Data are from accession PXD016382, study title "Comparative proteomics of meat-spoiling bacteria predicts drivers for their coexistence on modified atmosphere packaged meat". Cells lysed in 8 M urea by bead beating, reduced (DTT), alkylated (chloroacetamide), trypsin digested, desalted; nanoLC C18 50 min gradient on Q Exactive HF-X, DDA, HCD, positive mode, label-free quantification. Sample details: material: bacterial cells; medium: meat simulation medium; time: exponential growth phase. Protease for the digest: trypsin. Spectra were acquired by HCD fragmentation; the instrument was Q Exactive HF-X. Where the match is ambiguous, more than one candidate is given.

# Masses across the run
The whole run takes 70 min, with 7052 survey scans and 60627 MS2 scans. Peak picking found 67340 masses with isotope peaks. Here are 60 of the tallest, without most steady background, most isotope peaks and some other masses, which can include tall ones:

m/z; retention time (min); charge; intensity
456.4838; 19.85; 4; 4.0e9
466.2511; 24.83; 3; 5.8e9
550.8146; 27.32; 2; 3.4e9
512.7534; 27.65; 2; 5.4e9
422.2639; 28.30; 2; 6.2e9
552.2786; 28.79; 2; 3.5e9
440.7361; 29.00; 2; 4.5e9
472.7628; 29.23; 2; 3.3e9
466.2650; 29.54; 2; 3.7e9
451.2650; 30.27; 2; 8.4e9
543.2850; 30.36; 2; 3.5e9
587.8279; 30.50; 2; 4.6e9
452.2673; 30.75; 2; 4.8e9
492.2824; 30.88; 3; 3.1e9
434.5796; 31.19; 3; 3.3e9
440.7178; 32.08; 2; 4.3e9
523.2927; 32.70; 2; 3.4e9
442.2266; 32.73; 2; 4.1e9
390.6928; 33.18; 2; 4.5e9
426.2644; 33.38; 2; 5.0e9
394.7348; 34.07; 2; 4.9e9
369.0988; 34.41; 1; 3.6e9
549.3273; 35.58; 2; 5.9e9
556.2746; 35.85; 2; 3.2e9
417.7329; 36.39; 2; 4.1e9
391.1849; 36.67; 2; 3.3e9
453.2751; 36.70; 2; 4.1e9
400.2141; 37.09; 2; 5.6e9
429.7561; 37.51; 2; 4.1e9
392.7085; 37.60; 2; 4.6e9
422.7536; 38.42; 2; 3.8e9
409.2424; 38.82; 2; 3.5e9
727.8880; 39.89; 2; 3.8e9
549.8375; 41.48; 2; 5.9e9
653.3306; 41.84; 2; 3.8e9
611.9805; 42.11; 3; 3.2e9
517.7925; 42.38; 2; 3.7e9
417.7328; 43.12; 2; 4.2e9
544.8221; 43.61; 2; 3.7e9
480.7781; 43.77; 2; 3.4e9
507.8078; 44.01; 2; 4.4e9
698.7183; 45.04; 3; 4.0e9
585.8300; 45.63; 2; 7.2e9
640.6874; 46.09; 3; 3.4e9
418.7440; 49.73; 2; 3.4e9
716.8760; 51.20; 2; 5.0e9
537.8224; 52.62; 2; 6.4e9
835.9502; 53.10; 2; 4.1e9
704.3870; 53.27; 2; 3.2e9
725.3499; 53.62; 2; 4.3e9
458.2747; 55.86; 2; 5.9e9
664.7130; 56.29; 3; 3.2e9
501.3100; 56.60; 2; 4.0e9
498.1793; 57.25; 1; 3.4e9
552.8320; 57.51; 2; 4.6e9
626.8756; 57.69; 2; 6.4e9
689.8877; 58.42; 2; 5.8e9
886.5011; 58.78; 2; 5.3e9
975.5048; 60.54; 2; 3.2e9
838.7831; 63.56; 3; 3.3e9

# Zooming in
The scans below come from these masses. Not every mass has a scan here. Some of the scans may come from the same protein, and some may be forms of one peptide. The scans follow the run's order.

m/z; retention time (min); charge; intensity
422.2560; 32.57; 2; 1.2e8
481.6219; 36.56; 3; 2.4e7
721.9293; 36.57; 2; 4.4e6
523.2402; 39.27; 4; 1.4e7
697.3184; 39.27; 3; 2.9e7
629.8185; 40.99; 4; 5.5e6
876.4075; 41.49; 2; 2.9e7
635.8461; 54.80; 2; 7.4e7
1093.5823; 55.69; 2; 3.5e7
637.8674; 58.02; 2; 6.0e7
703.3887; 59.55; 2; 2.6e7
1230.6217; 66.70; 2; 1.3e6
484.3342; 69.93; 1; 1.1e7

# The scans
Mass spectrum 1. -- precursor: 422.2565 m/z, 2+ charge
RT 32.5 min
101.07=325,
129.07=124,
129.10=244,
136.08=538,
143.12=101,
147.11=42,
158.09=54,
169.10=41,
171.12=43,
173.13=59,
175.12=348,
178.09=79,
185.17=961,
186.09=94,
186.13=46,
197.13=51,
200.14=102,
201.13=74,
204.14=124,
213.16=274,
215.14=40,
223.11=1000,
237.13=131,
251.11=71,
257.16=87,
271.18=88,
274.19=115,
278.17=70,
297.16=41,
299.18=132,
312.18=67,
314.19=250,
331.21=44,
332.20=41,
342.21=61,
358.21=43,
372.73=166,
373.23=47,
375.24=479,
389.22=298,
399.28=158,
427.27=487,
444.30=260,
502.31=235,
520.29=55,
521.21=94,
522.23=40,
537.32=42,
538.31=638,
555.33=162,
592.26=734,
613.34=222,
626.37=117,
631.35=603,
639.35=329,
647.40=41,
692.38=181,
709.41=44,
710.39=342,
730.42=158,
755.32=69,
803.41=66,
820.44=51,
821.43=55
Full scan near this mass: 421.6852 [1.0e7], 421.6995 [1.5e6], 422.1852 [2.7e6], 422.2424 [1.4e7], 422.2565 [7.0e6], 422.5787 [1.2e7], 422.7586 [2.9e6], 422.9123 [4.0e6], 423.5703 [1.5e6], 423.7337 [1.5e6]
Peptide matches:
1) LVEIGQGK, very strong, 99%
Source protein: Ribonuclease J (KII88_04540, A0AB35FZ34)
Labelled peaks: 147.11 -> y1, 204.14 -> y2, 332.20 -> y3, 389.22 -> y4, 502.31 -> y5, 631.35 -> y6, 730.42 -> y7, 213.16 -> b2, 342.21 -> b3, 129.10 -> y1-H2O, 613.34 -> y6-H2O, 185.17 -> a2, 299.18 -> int IGQ, 101.07 -> imm. Q
Looks chimeric with: KGAGIQATYTVR, 3+, precursor 422.24. Ions: 175.12 -> y1, 186.13 -> b2, 257.16 -> b3, 274.19 -> y2, 314.19 -> b4, 375.24 -> y3, 427.27 -> b5, 538.31 -> y4, 555.33 -> b6, 626.37 -> b7, 639.35 -> y5, 710.39 -> y6

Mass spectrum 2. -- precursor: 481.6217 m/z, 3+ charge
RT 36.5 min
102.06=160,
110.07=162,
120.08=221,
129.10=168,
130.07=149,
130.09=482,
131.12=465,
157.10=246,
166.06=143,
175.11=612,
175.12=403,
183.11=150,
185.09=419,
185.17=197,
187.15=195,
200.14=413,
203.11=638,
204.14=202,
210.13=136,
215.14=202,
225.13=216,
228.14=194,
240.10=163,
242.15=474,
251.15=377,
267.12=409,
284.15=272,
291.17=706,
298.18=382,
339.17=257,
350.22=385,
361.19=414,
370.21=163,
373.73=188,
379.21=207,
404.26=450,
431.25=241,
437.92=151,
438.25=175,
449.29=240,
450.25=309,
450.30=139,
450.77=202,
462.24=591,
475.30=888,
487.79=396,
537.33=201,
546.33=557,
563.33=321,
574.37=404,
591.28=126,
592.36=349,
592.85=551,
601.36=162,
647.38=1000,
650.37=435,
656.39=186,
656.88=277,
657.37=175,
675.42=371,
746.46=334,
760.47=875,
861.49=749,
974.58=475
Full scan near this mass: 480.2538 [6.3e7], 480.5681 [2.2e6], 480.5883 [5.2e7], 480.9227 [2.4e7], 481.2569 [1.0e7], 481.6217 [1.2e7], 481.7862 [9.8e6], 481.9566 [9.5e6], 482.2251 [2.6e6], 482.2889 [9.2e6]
Peptide matches:
1) IQQVIDATVATKR, very strong, 99%
Source protein: Ribonuclease J (KII88_04540, A0AB35FZ34)
Labelled peaks: 175.12 -> y1, 475.30 -> y4, 574.37 -> y5, 675.42 -> y6, 746.46 -> y7, 373.73 -> y7++, 861.49 -> y8, 431.25 -> y8++, 974.58 -> y9, 487.79 -> y9++, 537.33 -> y10++, 601.36 -> y11++, 242.15 -> b2, 370.21 -> b3, 592.85 -> y11-NH3++, 656.39 -> y12-H2O++, 656.88 -> y12-NH3++, 225.13 -> b2-NH3
Looks chimeric with: IHVVLGNDETGER, 3+, precursor 480.25. Ions: 251.15 -> b2, 350.22 -> b3, 361.19 -> y3, 449.29 -> b4, 462.24 -> y4, 591.28 -> y5

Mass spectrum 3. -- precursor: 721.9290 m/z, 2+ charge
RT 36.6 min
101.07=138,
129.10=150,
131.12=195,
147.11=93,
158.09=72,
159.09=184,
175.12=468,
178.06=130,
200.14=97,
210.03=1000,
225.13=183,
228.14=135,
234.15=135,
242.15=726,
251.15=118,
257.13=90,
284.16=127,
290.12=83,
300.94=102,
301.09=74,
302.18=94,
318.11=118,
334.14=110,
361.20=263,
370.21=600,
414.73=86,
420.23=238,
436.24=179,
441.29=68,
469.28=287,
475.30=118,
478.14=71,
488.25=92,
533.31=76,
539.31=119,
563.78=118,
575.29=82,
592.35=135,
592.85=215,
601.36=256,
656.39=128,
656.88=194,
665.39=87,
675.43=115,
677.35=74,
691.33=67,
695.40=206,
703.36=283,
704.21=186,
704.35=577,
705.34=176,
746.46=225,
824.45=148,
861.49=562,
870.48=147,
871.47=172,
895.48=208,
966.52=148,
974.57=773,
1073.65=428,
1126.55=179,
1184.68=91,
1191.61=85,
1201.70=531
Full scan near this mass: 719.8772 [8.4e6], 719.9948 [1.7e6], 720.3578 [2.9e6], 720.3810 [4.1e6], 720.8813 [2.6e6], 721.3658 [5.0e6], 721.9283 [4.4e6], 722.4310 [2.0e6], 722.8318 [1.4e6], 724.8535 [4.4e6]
The same neutral mass as scan 2, at another charge and at about the same time. Recurring here: that scan's b3, y1, y4, y6, y7, y8, y9 and y11++.
Peptide matches:
1) IQQVIDATVATKR, very strong, 99%
Source protein: Ribonuclease J (KII88_04540, A0AB35FZ34)
Labelled peaks: 175.12 -> y1, 475.30 -> y4, 675.43 -> y6, 746.46 -> y7, 861.49 -> y8, 974.57 -> y9, 1073.65 -> y10, 1201.70 -> y11, 601.36 -> y11++, 242.15 -> b2, 370.21 -> b3, 469.28 -> b4, 158.09 -> y1-NH3, 1184.68 -> y11-NH3, 592.35 -> y11-H2O++, 592.85 -> y11-NH3++, 656.39 -> y12-H2O++, 656.88 -> y12-NH3++, 225.13 -> b2-NH3, 441.29 -> a4, 200.14 -> int QV-CO, 228.14 -> int QV, 257.13 -> int QQ, 101.07 -> imm. Q

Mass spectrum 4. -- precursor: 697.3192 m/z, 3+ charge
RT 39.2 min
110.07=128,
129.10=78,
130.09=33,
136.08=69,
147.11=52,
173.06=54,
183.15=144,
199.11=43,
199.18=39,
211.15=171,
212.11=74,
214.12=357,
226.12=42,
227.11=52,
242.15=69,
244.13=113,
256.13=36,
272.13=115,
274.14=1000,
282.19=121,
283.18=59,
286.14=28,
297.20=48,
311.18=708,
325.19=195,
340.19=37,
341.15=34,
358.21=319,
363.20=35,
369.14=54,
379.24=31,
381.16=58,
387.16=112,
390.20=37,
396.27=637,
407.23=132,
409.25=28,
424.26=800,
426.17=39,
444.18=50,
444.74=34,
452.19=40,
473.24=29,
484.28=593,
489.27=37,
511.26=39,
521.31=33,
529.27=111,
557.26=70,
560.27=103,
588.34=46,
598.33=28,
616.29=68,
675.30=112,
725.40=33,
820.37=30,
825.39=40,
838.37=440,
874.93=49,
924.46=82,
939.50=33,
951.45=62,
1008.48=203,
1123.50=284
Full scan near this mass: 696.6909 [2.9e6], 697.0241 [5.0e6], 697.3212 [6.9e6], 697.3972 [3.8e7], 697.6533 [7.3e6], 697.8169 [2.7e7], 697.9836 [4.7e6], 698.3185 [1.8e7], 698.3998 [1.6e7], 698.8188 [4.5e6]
Peptide matches:
1) DQHALEDYDDYHVVNEK, strong, 90%
Source protein: Ribonuclease J (KII88_04540, A0AB35FZ34)
Labelled peaks: 147.11 -> y1, 390.20 -> y3, 489.27 -> y4, 588.34 -> y5, 725.40 -> y6, 363.20 -> y6++, 444.74 -> y7++, 616.29 -> y15+++, 381.16 -> b3, 452.19 -> b4, 129.10 -> y1-H2O, 130.09 -> y1-NH3, 110.07 -> imm. H, 136.08 -> imm. Y

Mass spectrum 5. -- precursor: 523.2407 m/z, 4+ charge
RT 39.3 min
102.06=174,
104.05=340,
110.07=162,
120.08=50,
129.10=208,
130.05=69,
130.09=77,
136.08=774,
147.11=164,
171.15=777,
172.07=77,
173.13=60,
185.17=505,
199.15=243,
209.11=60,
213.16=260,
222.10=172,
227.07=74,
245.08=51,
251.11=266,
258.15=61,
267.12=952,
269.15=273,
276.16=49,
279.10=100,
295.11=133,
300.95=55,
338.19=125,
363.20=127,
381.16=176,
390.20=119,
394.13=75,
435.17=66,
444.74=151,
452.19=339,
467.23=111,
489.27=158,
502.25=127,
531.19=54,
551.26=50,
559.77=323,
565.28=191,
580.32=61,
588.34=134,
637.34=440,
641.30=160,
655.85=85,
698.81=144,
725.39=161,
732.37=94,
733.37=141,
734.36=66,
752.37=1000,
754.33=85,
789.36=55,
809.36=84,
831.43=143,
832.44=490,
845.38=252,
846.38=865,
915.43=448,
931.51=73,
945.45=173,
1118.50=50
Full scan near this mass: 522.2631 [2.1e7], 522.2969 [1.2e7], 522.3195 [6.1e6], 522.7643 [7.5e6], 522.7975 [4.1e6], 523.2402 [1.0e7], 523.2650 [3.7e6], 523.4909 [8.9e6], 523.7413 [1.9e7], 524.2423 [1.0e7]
Same neutral mass as scan 4, in a different charge state and at about the same time. Shared peaks include that scan's b3, b4, y1, y3, y4, y5, y6++ and y7++.
Peptide matches:
1) DQHALEDYDDYHVVNEK, very strong, 99%
Source protein: Ribonuclease J (KII88_04540, A0AB35FZ34)
Labelled peaks: 147.11 -> y1, 276.16 -> y2, 390.20 -> y3, 489.27 -> y4, 588.34 -> y5, 363.20 -> y6++, 444.74 -> y7++, 502.25 -> y8++, 559.77 -> y9++, 641.30 -> y10++, 698.81 -> y11++, 381.16 -> b3, 452.19 -> b4, 565.28 -> b5, 809.36 -> b7, 129.10 -> y1-H2O, 130.09 -> y1-NH3, 258.15 -> y2-H2O, 551.26 -> y9-NH3++, 754.33 -> y12-H2O++, 227.07 -> b2-NH3, 435.17 -> b4-NH3, 394.13 -> int DYD, 531.19 -> int DDYH, 102.06 -> imm. E, 110.07 -> imm. H, 136.08 -> imm. Y

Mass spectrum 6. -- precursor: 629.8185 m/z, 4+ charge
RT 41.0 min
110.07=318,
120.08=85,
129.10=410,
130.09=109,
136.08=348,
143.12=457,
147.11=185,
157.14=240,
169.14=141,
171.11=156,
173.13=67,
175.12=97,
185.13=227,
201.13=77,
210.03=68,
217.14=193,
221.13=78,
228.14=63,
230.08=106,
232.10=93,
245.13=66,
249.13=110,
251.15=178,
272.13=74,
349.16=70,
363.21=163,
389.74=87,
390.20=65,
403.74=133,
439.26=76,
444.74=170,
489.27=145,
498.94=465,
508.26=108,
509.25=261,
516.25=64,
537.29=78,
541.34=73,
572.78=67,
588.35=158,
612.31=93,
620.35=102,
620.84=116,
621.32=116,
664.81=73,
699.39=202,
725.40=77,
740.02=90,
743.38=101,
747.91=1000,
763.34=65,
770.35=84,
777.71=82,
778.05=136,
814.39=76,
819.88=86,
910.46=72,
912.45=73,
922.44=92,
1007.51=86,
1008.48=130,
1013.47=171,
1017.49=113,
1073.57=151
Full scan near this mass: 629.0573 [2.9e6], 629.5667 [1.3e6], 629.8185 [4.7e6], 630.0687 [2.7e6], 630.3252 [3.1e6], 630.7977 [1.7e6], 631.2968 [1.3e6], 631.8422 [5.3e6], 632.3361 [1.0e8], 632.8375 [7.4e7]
Peptide matches:
1) LAIKDQHALEDYDDYHVVNEK via the M+1 peak, very strong, 99%
Source protein: Ribonuclease J (KII88_04540, A0AB35FZ34)
Labelled peaks: 147.11 -> y1, 390.20 -> y3, 489.27 -> y4, 588.35 -> y5, 725.40 -> y6, 363.21 -> y6++, 444.74 -> y7++, 763.34 -> y12++, 819.88 -> y13++, 740.02 -> y18+++, 777.71 -> y19+++, 185.13 -> b2, 541.34 -> b5, 403.74 -> b7++, 439.26 -> b8++, 814.39 -> b14++, 129.10 -> y1-H2O, 130.09 -> y1-NH3, 157.14 -> a2, 509.25 -> int KDQH, 110.07 -> imm. H, 136.08 -> imm. Y, 778.05 -> y19+++ 13C

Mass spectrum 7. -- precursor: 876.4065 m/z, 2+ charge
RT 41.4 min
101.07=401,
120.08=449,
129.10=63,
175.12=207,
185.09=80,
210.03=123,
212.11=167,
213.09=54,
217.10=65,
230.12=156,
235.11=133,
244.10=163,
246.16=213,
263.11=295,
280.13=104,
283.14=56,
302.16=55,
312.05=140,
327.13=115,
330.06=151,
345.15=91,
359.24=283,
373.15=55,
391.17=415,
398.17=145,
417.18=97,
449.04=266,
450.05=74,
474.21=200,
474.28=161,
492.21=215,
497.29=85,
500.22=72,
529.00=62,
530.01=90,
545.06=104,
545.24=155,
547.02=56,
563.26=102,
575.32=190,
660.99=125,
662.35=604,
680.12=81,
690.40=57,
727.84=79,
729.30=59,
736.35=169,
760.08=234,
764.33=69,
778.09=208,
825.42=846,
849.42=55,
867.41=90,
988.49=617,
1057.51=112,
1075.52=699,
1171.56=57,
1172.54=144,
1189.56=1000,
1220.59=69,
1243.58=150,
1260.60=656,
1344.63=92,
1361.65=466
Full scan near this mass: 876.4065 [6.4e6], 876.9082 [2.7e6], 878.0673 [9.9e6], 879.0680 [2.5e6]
Peptide matches:
1) FDQTANSYYSTDIAR, very strong, 99%
Source protein: Ribonuclease J (KII88_04540, A0AB35FZ34)
Labelled peaks: 175.12 -> y1, 246.16 -> y2, 359.24 -> y3, 474.28 -> y4, 575.32 -> y5, 662.35 -> y6, 825.42 -> y7, 988.49 -> y8, 1075.52 -> y9, 1189.56 -> y10, 1260.60 -> y11, 1361.65 -> y12, 263.11 -> b2, 391.17 -> b3, 492.21 -> b4, 563.26 -> b5, 764.33 -> b7, 1057.51 -> y9-H2O, 1171.56 -> y10-H2O, 1172.54 -> y10-NH3, 1243.58 -> y11-NH3, 1344.63 -> y12-NH3, 736.35 -> y13-H2O++, 373.15 -> b3-H2O, 474.21 -> b4-H2O, 545.24 -> b5-H2O, 235.11 -> a2, 867.41 -> parent-H2O++, 212.11 -> int QT-H2O, 230.12 -> int QT, 244.10 -> int DQ, 327.13 -> int DQT-H2O, 345.15 -> int DQT, 101.07 -> imm. Q, 120.08 -> imm. F

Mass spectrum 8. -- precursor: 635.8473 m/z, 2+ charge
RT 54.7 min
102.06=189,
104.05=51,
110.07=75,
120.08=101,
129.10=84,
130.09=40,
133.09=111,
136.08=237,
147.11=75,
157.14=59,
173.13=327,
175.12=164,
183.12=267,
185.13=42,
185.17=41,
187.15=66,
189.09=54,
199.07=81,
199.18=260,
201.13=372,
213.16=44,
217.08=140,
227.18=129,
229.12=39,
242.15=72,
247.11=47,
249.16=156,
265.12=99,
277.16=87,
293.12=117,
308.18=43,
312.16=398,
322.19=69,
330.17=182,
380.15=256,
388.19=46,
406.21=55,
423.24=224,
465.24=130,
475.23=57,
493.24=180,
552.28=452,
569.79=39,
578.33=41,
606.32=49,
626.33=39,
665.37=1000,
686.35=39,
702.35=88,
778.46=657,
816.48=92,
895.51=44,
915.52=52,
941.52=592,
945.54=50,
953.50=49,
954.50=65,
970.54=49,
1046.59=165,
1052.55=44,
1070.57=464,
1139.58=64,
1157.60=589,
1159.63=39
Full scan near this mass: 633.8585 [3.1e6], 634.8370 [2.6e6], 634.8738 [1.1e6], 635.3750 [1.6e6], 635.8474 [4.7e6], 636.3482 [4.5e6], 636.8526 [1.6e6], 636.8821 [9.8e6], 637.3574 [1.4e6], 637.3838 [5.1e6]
Peptide matches:
1) ISEYILETFR, very strong, 99%
Source protein: Ribonuclease J (KII88_04540, A0AB35FZ34)
Labelled peaks: 175.12 -> y1, 322.19 -> y2, 423.24 -> y3, 552.28 -> y4, 665.37 -> y5, 778.46 -> y6, 941.52 -> y7, 1070.57 -> y8, 1157.60 -> y9, 201.13 -> b2, 330.17 -> b3, 493.24 -> b4, 606.32 -> b5, 1052.55 -> y8-H2O, 1139.58 -> y9-H2O, 183.12 -> b2-H2O, 312.16 -> b3-H2O, 475.23 -> b4-H2O, 173.13 -> a2, 465.24 -> a4, 578.33 -> a5, 189.09 -> int SE-CO, 199.07 -> int SE-H2O, 199.18 -> int IL-CO, 217.08 -> int SE, 227.18 -> int IL, 249.16 -> int YI-CO, 265.12 -> int EY-CO, 277.16 -> int YI, 293.12 -> int EY, 380.15 -> int SEY, 102.06 -> imm. E, 120.08 -> imm. F, 136.08 -> imm. Y

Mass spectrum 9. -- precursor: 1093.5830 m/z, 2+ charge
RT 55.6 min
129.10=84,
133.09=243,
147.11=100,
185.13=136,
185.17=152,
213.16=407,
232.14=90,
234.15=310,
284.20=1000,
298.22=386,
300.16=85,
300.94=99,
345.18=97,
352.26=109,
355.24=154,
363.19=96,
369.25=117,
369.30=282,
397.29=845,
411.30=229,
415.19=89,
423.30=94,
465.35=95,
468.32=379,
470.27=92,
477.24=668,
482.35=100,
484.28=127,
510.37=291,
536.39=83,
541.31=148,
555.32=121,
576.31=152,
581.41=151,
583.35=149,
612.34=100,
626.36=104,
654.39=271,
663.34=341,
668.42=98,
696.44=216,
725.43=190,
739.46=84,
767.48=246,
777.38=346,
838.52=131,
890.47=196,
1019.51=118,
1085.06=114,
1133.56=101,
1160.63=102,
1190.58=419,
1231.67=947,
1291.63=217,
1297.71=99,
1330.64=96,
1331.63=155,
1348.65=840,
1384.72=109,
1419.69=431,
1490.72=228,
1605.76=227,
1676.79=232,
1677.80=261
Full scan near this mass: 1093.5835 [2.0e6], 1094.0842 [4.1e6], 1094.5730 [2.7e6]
Peptide matches:
1) VLALLADAAGTGNELNSVNESK, very strong, 99%
Source protein: Ribonuclease J (KII88_04540, A0AB35FZ34)
Labelled peaks: 147.11 -> y1, 234.15 -> y2, 363.19 -> y3, 477.24 -> y4, 576.31 -> y5, 663.34 -> y6, 777.38 -> y7, 890.47 -> y8, 1019.51 -> y9, 1133.56 -> y10, 1190.58 -> y11, 1291.63 -> y12, 1348.65 -> y13, 1419.69 -> y14, 1490.72 -> y15, 1605.76 -> y16, 1676.79 -> y17, 213.16 -> b2, 284.20 -> b3, 397.29 -> b4, 510.37 -> b5, 581.41 -> b6, 696.44 -> b7, 767.48 -> b8, 838.52 -> b9, 129.10 -> y1-H2O, 345.18 -> y3-H2O, 1330.64 -> y13-H2O, 1331.63 -> y13-NH3, 185.17 -> a2, 1085.06 -> parent-NH3++, 185.13 -> int LA, 298.22 -> int LAL, 300.16 -> int LAD, 369.25 -> int ALLA, 411.30 -> int LALL, 1677.80 -> y17 13C

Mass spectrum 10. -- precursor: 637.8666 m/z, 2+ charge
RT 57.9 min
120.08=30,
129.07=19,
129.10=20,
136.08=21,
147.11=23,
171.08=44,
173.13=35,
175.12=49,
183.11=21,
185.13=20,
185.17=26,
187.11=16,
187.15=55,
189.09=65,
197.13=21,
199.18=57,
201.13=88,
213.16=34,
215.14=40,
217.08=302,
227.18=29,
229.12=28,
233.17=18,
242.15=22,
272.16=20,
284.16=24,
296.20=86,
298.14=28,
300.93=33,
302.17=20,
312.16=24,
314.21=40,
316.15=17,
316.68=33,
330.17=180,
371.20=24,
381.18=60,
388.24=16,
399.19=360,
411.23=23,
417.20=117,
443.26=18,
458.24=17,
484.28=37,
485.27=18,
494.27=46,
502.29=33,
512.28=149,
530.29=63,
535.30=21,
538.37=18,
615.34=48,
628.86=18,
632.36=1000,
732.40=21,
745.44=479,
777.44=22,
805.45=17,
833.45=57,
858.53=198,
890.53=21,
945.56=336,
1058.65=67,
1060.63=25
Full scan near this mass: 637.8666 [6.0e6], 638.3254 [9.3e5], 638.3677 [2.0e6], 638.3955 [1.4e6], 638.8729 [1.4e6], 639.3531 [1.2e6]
Peptide matches:
1) TDLSIIPFGGVR, very strong, 99%
Source protein: Ribonuclease J (KII88_04540, A0AB35FZ34)
Labelled peaks: 175.12 -> y1, 388.24 -> y4, 535.30 -> y5, 632.36 -> y6, 316.68 -> y6++, 745.44 -> y7, 858.53 -> y8, 945.56 -> y9, 1058.65 -> y10, 217.08 -> b2, 330.17 -> b3, 417.20 -> b4, 530.29 -> b5, 615.34 -> y6-NH3, 312.16 -> b3-H2O, 399.19 -> b4-H2O, 512.28 -> b5-H2O, 189.09 -> a2, 302.17 -> a3, 502.29 -> a5, 628.86 -> parent-H2O++, 173.13 -> int LS-CO, 183.11 -> int LS-H2O, 199.18 -> int II-CO, 201.13 -> int LS, 227.18 -> int II, 229.12 -> int DL, 296.20 -> int LSI-H2O, 298.14 -> int DLS-H2O, 314.21 -> int LSI, 316.15 -> int DLS, 458.24 -> int PFGGV, 120.08 -> imm. F

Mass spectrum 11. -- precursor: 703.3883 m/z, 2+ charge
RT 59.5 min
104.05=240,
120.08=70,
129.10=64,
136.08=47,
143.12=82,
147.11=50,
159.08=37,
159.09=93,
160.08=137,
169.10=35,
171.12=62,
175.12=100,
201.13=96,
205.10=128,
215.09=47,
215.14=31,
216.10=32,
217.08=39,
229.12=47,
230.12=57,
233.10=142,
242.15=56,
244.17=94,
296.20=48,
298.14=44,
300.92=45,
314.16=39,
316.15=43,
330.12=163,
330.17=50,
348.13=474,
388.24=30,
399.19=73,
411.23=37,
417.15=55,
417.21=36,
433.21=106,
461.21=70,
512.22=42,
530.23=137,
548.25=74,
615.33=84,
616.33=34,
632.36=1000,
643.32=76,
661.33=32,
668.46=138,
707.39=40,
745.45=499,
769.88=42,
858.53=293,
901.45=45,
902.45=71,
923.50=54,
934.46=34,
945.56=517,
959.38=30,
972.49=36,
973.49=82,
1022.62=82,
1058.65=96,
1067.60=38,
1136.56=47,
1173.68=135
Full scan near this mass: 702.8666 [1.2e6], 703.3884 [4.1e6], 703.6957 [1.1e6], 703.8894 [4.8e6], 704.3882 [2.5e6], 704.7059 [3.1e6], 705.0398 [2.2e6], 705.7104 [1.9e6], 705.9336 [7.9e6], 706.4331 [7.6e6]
Relative to scan 10, this peptide measures about 131.04 Da heavier. Recurring here: scan 10's y1, y4, y6, y7, y8, y9 and y10. Shifted by that mass: that scan's b2 to 348.13 (b3 here), b3 to 461.21 (b4 here), b4 to 548.25 (b5 here), b5 to 661.33 (b6 here).
Peptide matches:
1) MTDLSIIPFGGVR, very strong, 99%
Source protein: Ribonuclease J (KII88_04540, A0AB35FZ34)
Labelled peaks: 175.12 -> y1, 388.24 -> y4, 632.36 -> y6, 745.45 -> y7, 858.53 -> y8, 945.56 -> y9, 1058.65 -> y10, 1173.68 -> y11, 233.10 -> b2, 348.13 -> b3, 461.21 -> b4, 548.25 -> b5, 661.33 -> b6, 615.33 -> y6-NH3, 215.09 -> b2-H2O, 330.12 -> b3-H2O, 530.23 -> b5-H2O, 643.32 -> b6-H2O, 205.10 -> a2, 433.21 -> a4, 201.13 -> int LS, 217.08 -> int TD, 229.12 -> int DL, 298.14 -> int DLS-H2O, 316.15 -> int DLS, 330.17 -> int TDL, 104.05 -> imm. M, 120.08 -> imm. F

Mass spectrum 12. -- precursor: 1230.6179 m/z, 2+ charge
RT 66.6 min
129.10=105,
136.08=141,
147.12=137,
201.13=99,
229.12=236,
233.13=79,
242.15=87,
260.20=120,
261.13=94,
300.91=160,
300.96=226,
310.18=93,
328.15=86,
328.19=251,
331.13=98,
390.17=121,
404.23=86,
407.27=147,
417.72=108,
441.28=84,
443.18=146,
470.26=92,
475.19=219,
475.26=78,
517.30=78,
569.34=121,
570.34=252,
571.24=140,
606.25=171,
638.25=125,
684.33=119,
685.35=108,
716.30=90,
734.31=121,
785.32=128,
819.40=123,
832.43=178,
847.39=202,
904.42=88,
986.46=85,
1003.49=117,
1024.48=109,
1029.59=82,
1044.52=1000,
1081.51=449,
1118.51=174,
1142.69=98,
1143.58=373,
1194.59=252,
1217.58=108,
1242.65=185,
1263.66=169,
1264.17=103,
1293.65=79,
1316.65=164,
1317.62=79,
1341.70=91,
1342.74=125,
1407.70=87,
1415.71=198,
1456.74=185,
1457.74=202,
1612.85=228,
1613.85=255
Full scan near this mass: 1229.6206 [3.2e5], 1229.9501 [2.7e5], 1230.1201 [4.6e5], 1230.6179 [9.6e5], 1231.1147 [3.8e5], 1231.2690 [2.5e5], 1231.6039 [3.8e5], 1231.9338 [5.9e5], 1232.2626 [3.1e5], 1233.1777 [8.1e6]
Peptide matches:
1) YPETDQLGVDVVVPDFDYFIK via the M+1 peak, strong, 95%
Source protein: Ribonuclease J (KII88_04540, A0AB35FZ34)
Labelled peaks: 147.12 -> y1, 260.20 -> y2, 407.27 -> y3, 570.34 -> y4, 685.35 -> y5, 832.43 -> y6, 1044.52 -> y8, 1143.58 -> y9, 1242.65 -> y10, 1341.70 -> y11, 1456.74 -> y12, 1612.85 -> y14, 261.13 -> b2, 390.17 -> b3, 606.25 -> b5, 734.31 -> b6, 847.39 -> b7, 904.42 -> b8, 1003.49 -> b9, 1118.51 -> b10, 1217.58 -> b11, 1316.65 -> b12, 1415.71 -> b13, 129.10 -> y1-H2O, 716.30 -> b6-H2O, 986.46 -> b9-NH3, 233.13 -> a2, 819.40 -> a7, 242.15 -> int QL, 328.15 -> int PET, 443.18 -> int PETD, 475.19 -> int PDFD, 571.24 -> int PETDQ, 638.25 -> int PDFDY, 684.33 -> int PETDQL, 785.32 -> int PDFDYF, 136.08 -> imm. Y, 1457.74 -> y12 13C, 1613.85 -> y14 13C

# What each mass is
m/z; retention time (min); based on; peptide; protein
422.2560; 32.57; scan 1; LVEIGQGK; Ribonuclease J (A0AB35FZ34)
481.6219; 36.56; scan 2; IQQVIDATVATKR; Ribonuclease J (A0AB35FZ34)
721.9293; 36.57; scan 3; IQQVIDATVATKR; Ribonuclease J (A0AB35FZ34)
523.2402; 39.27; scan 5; DQHALEDYDDYHVVNEK; Ribonuclease J (A0AB35FZ34)
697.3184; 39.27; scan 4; DQHALEDYDDYHVVNEK; Ribonuclease J (A0AB35FZ34)
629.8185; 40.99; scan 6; LAIKDQHALEDYDDYHVVNEK via the M+1 peak; Ribonuclease J (A0AB35FZ34)
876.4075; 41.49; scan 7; FDQTANSYYSTDIAR; Ribonuclease J (A0AB35FZ34)
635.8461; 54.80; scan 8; ISEYILETFR; Ribonuclease J (A0AB35FZ34)
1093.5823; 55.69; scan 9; VLALLADAAGTGNELNSVNESK; Ribonuclease J (A0AB35FZ34)
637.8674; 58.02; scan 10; TDLSIIPFGGVR; Ribonuclease J (A0AB35FZ34)
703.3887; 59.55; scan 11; MTDLSIIPFGGVR; Ribonuclease J (A0AB35FZ34)
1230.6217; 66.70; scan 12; YPETDQLGVDVVVPDFDYFIK via the M+1 peak; Ribonuclease J (A0AB35FZ34)
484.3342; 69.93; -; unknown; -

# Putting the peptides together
- Scans 1, 2, 3, 4, 5, 6, 7, 8, 9, 10, 11 and 12: 10 peptides of Ribonuclease J (KII88_04540, A0AB35FZ34). These scans cover residues 1-13, 37-57, 101-121, 163-217 and 236-248 of its 600 residues.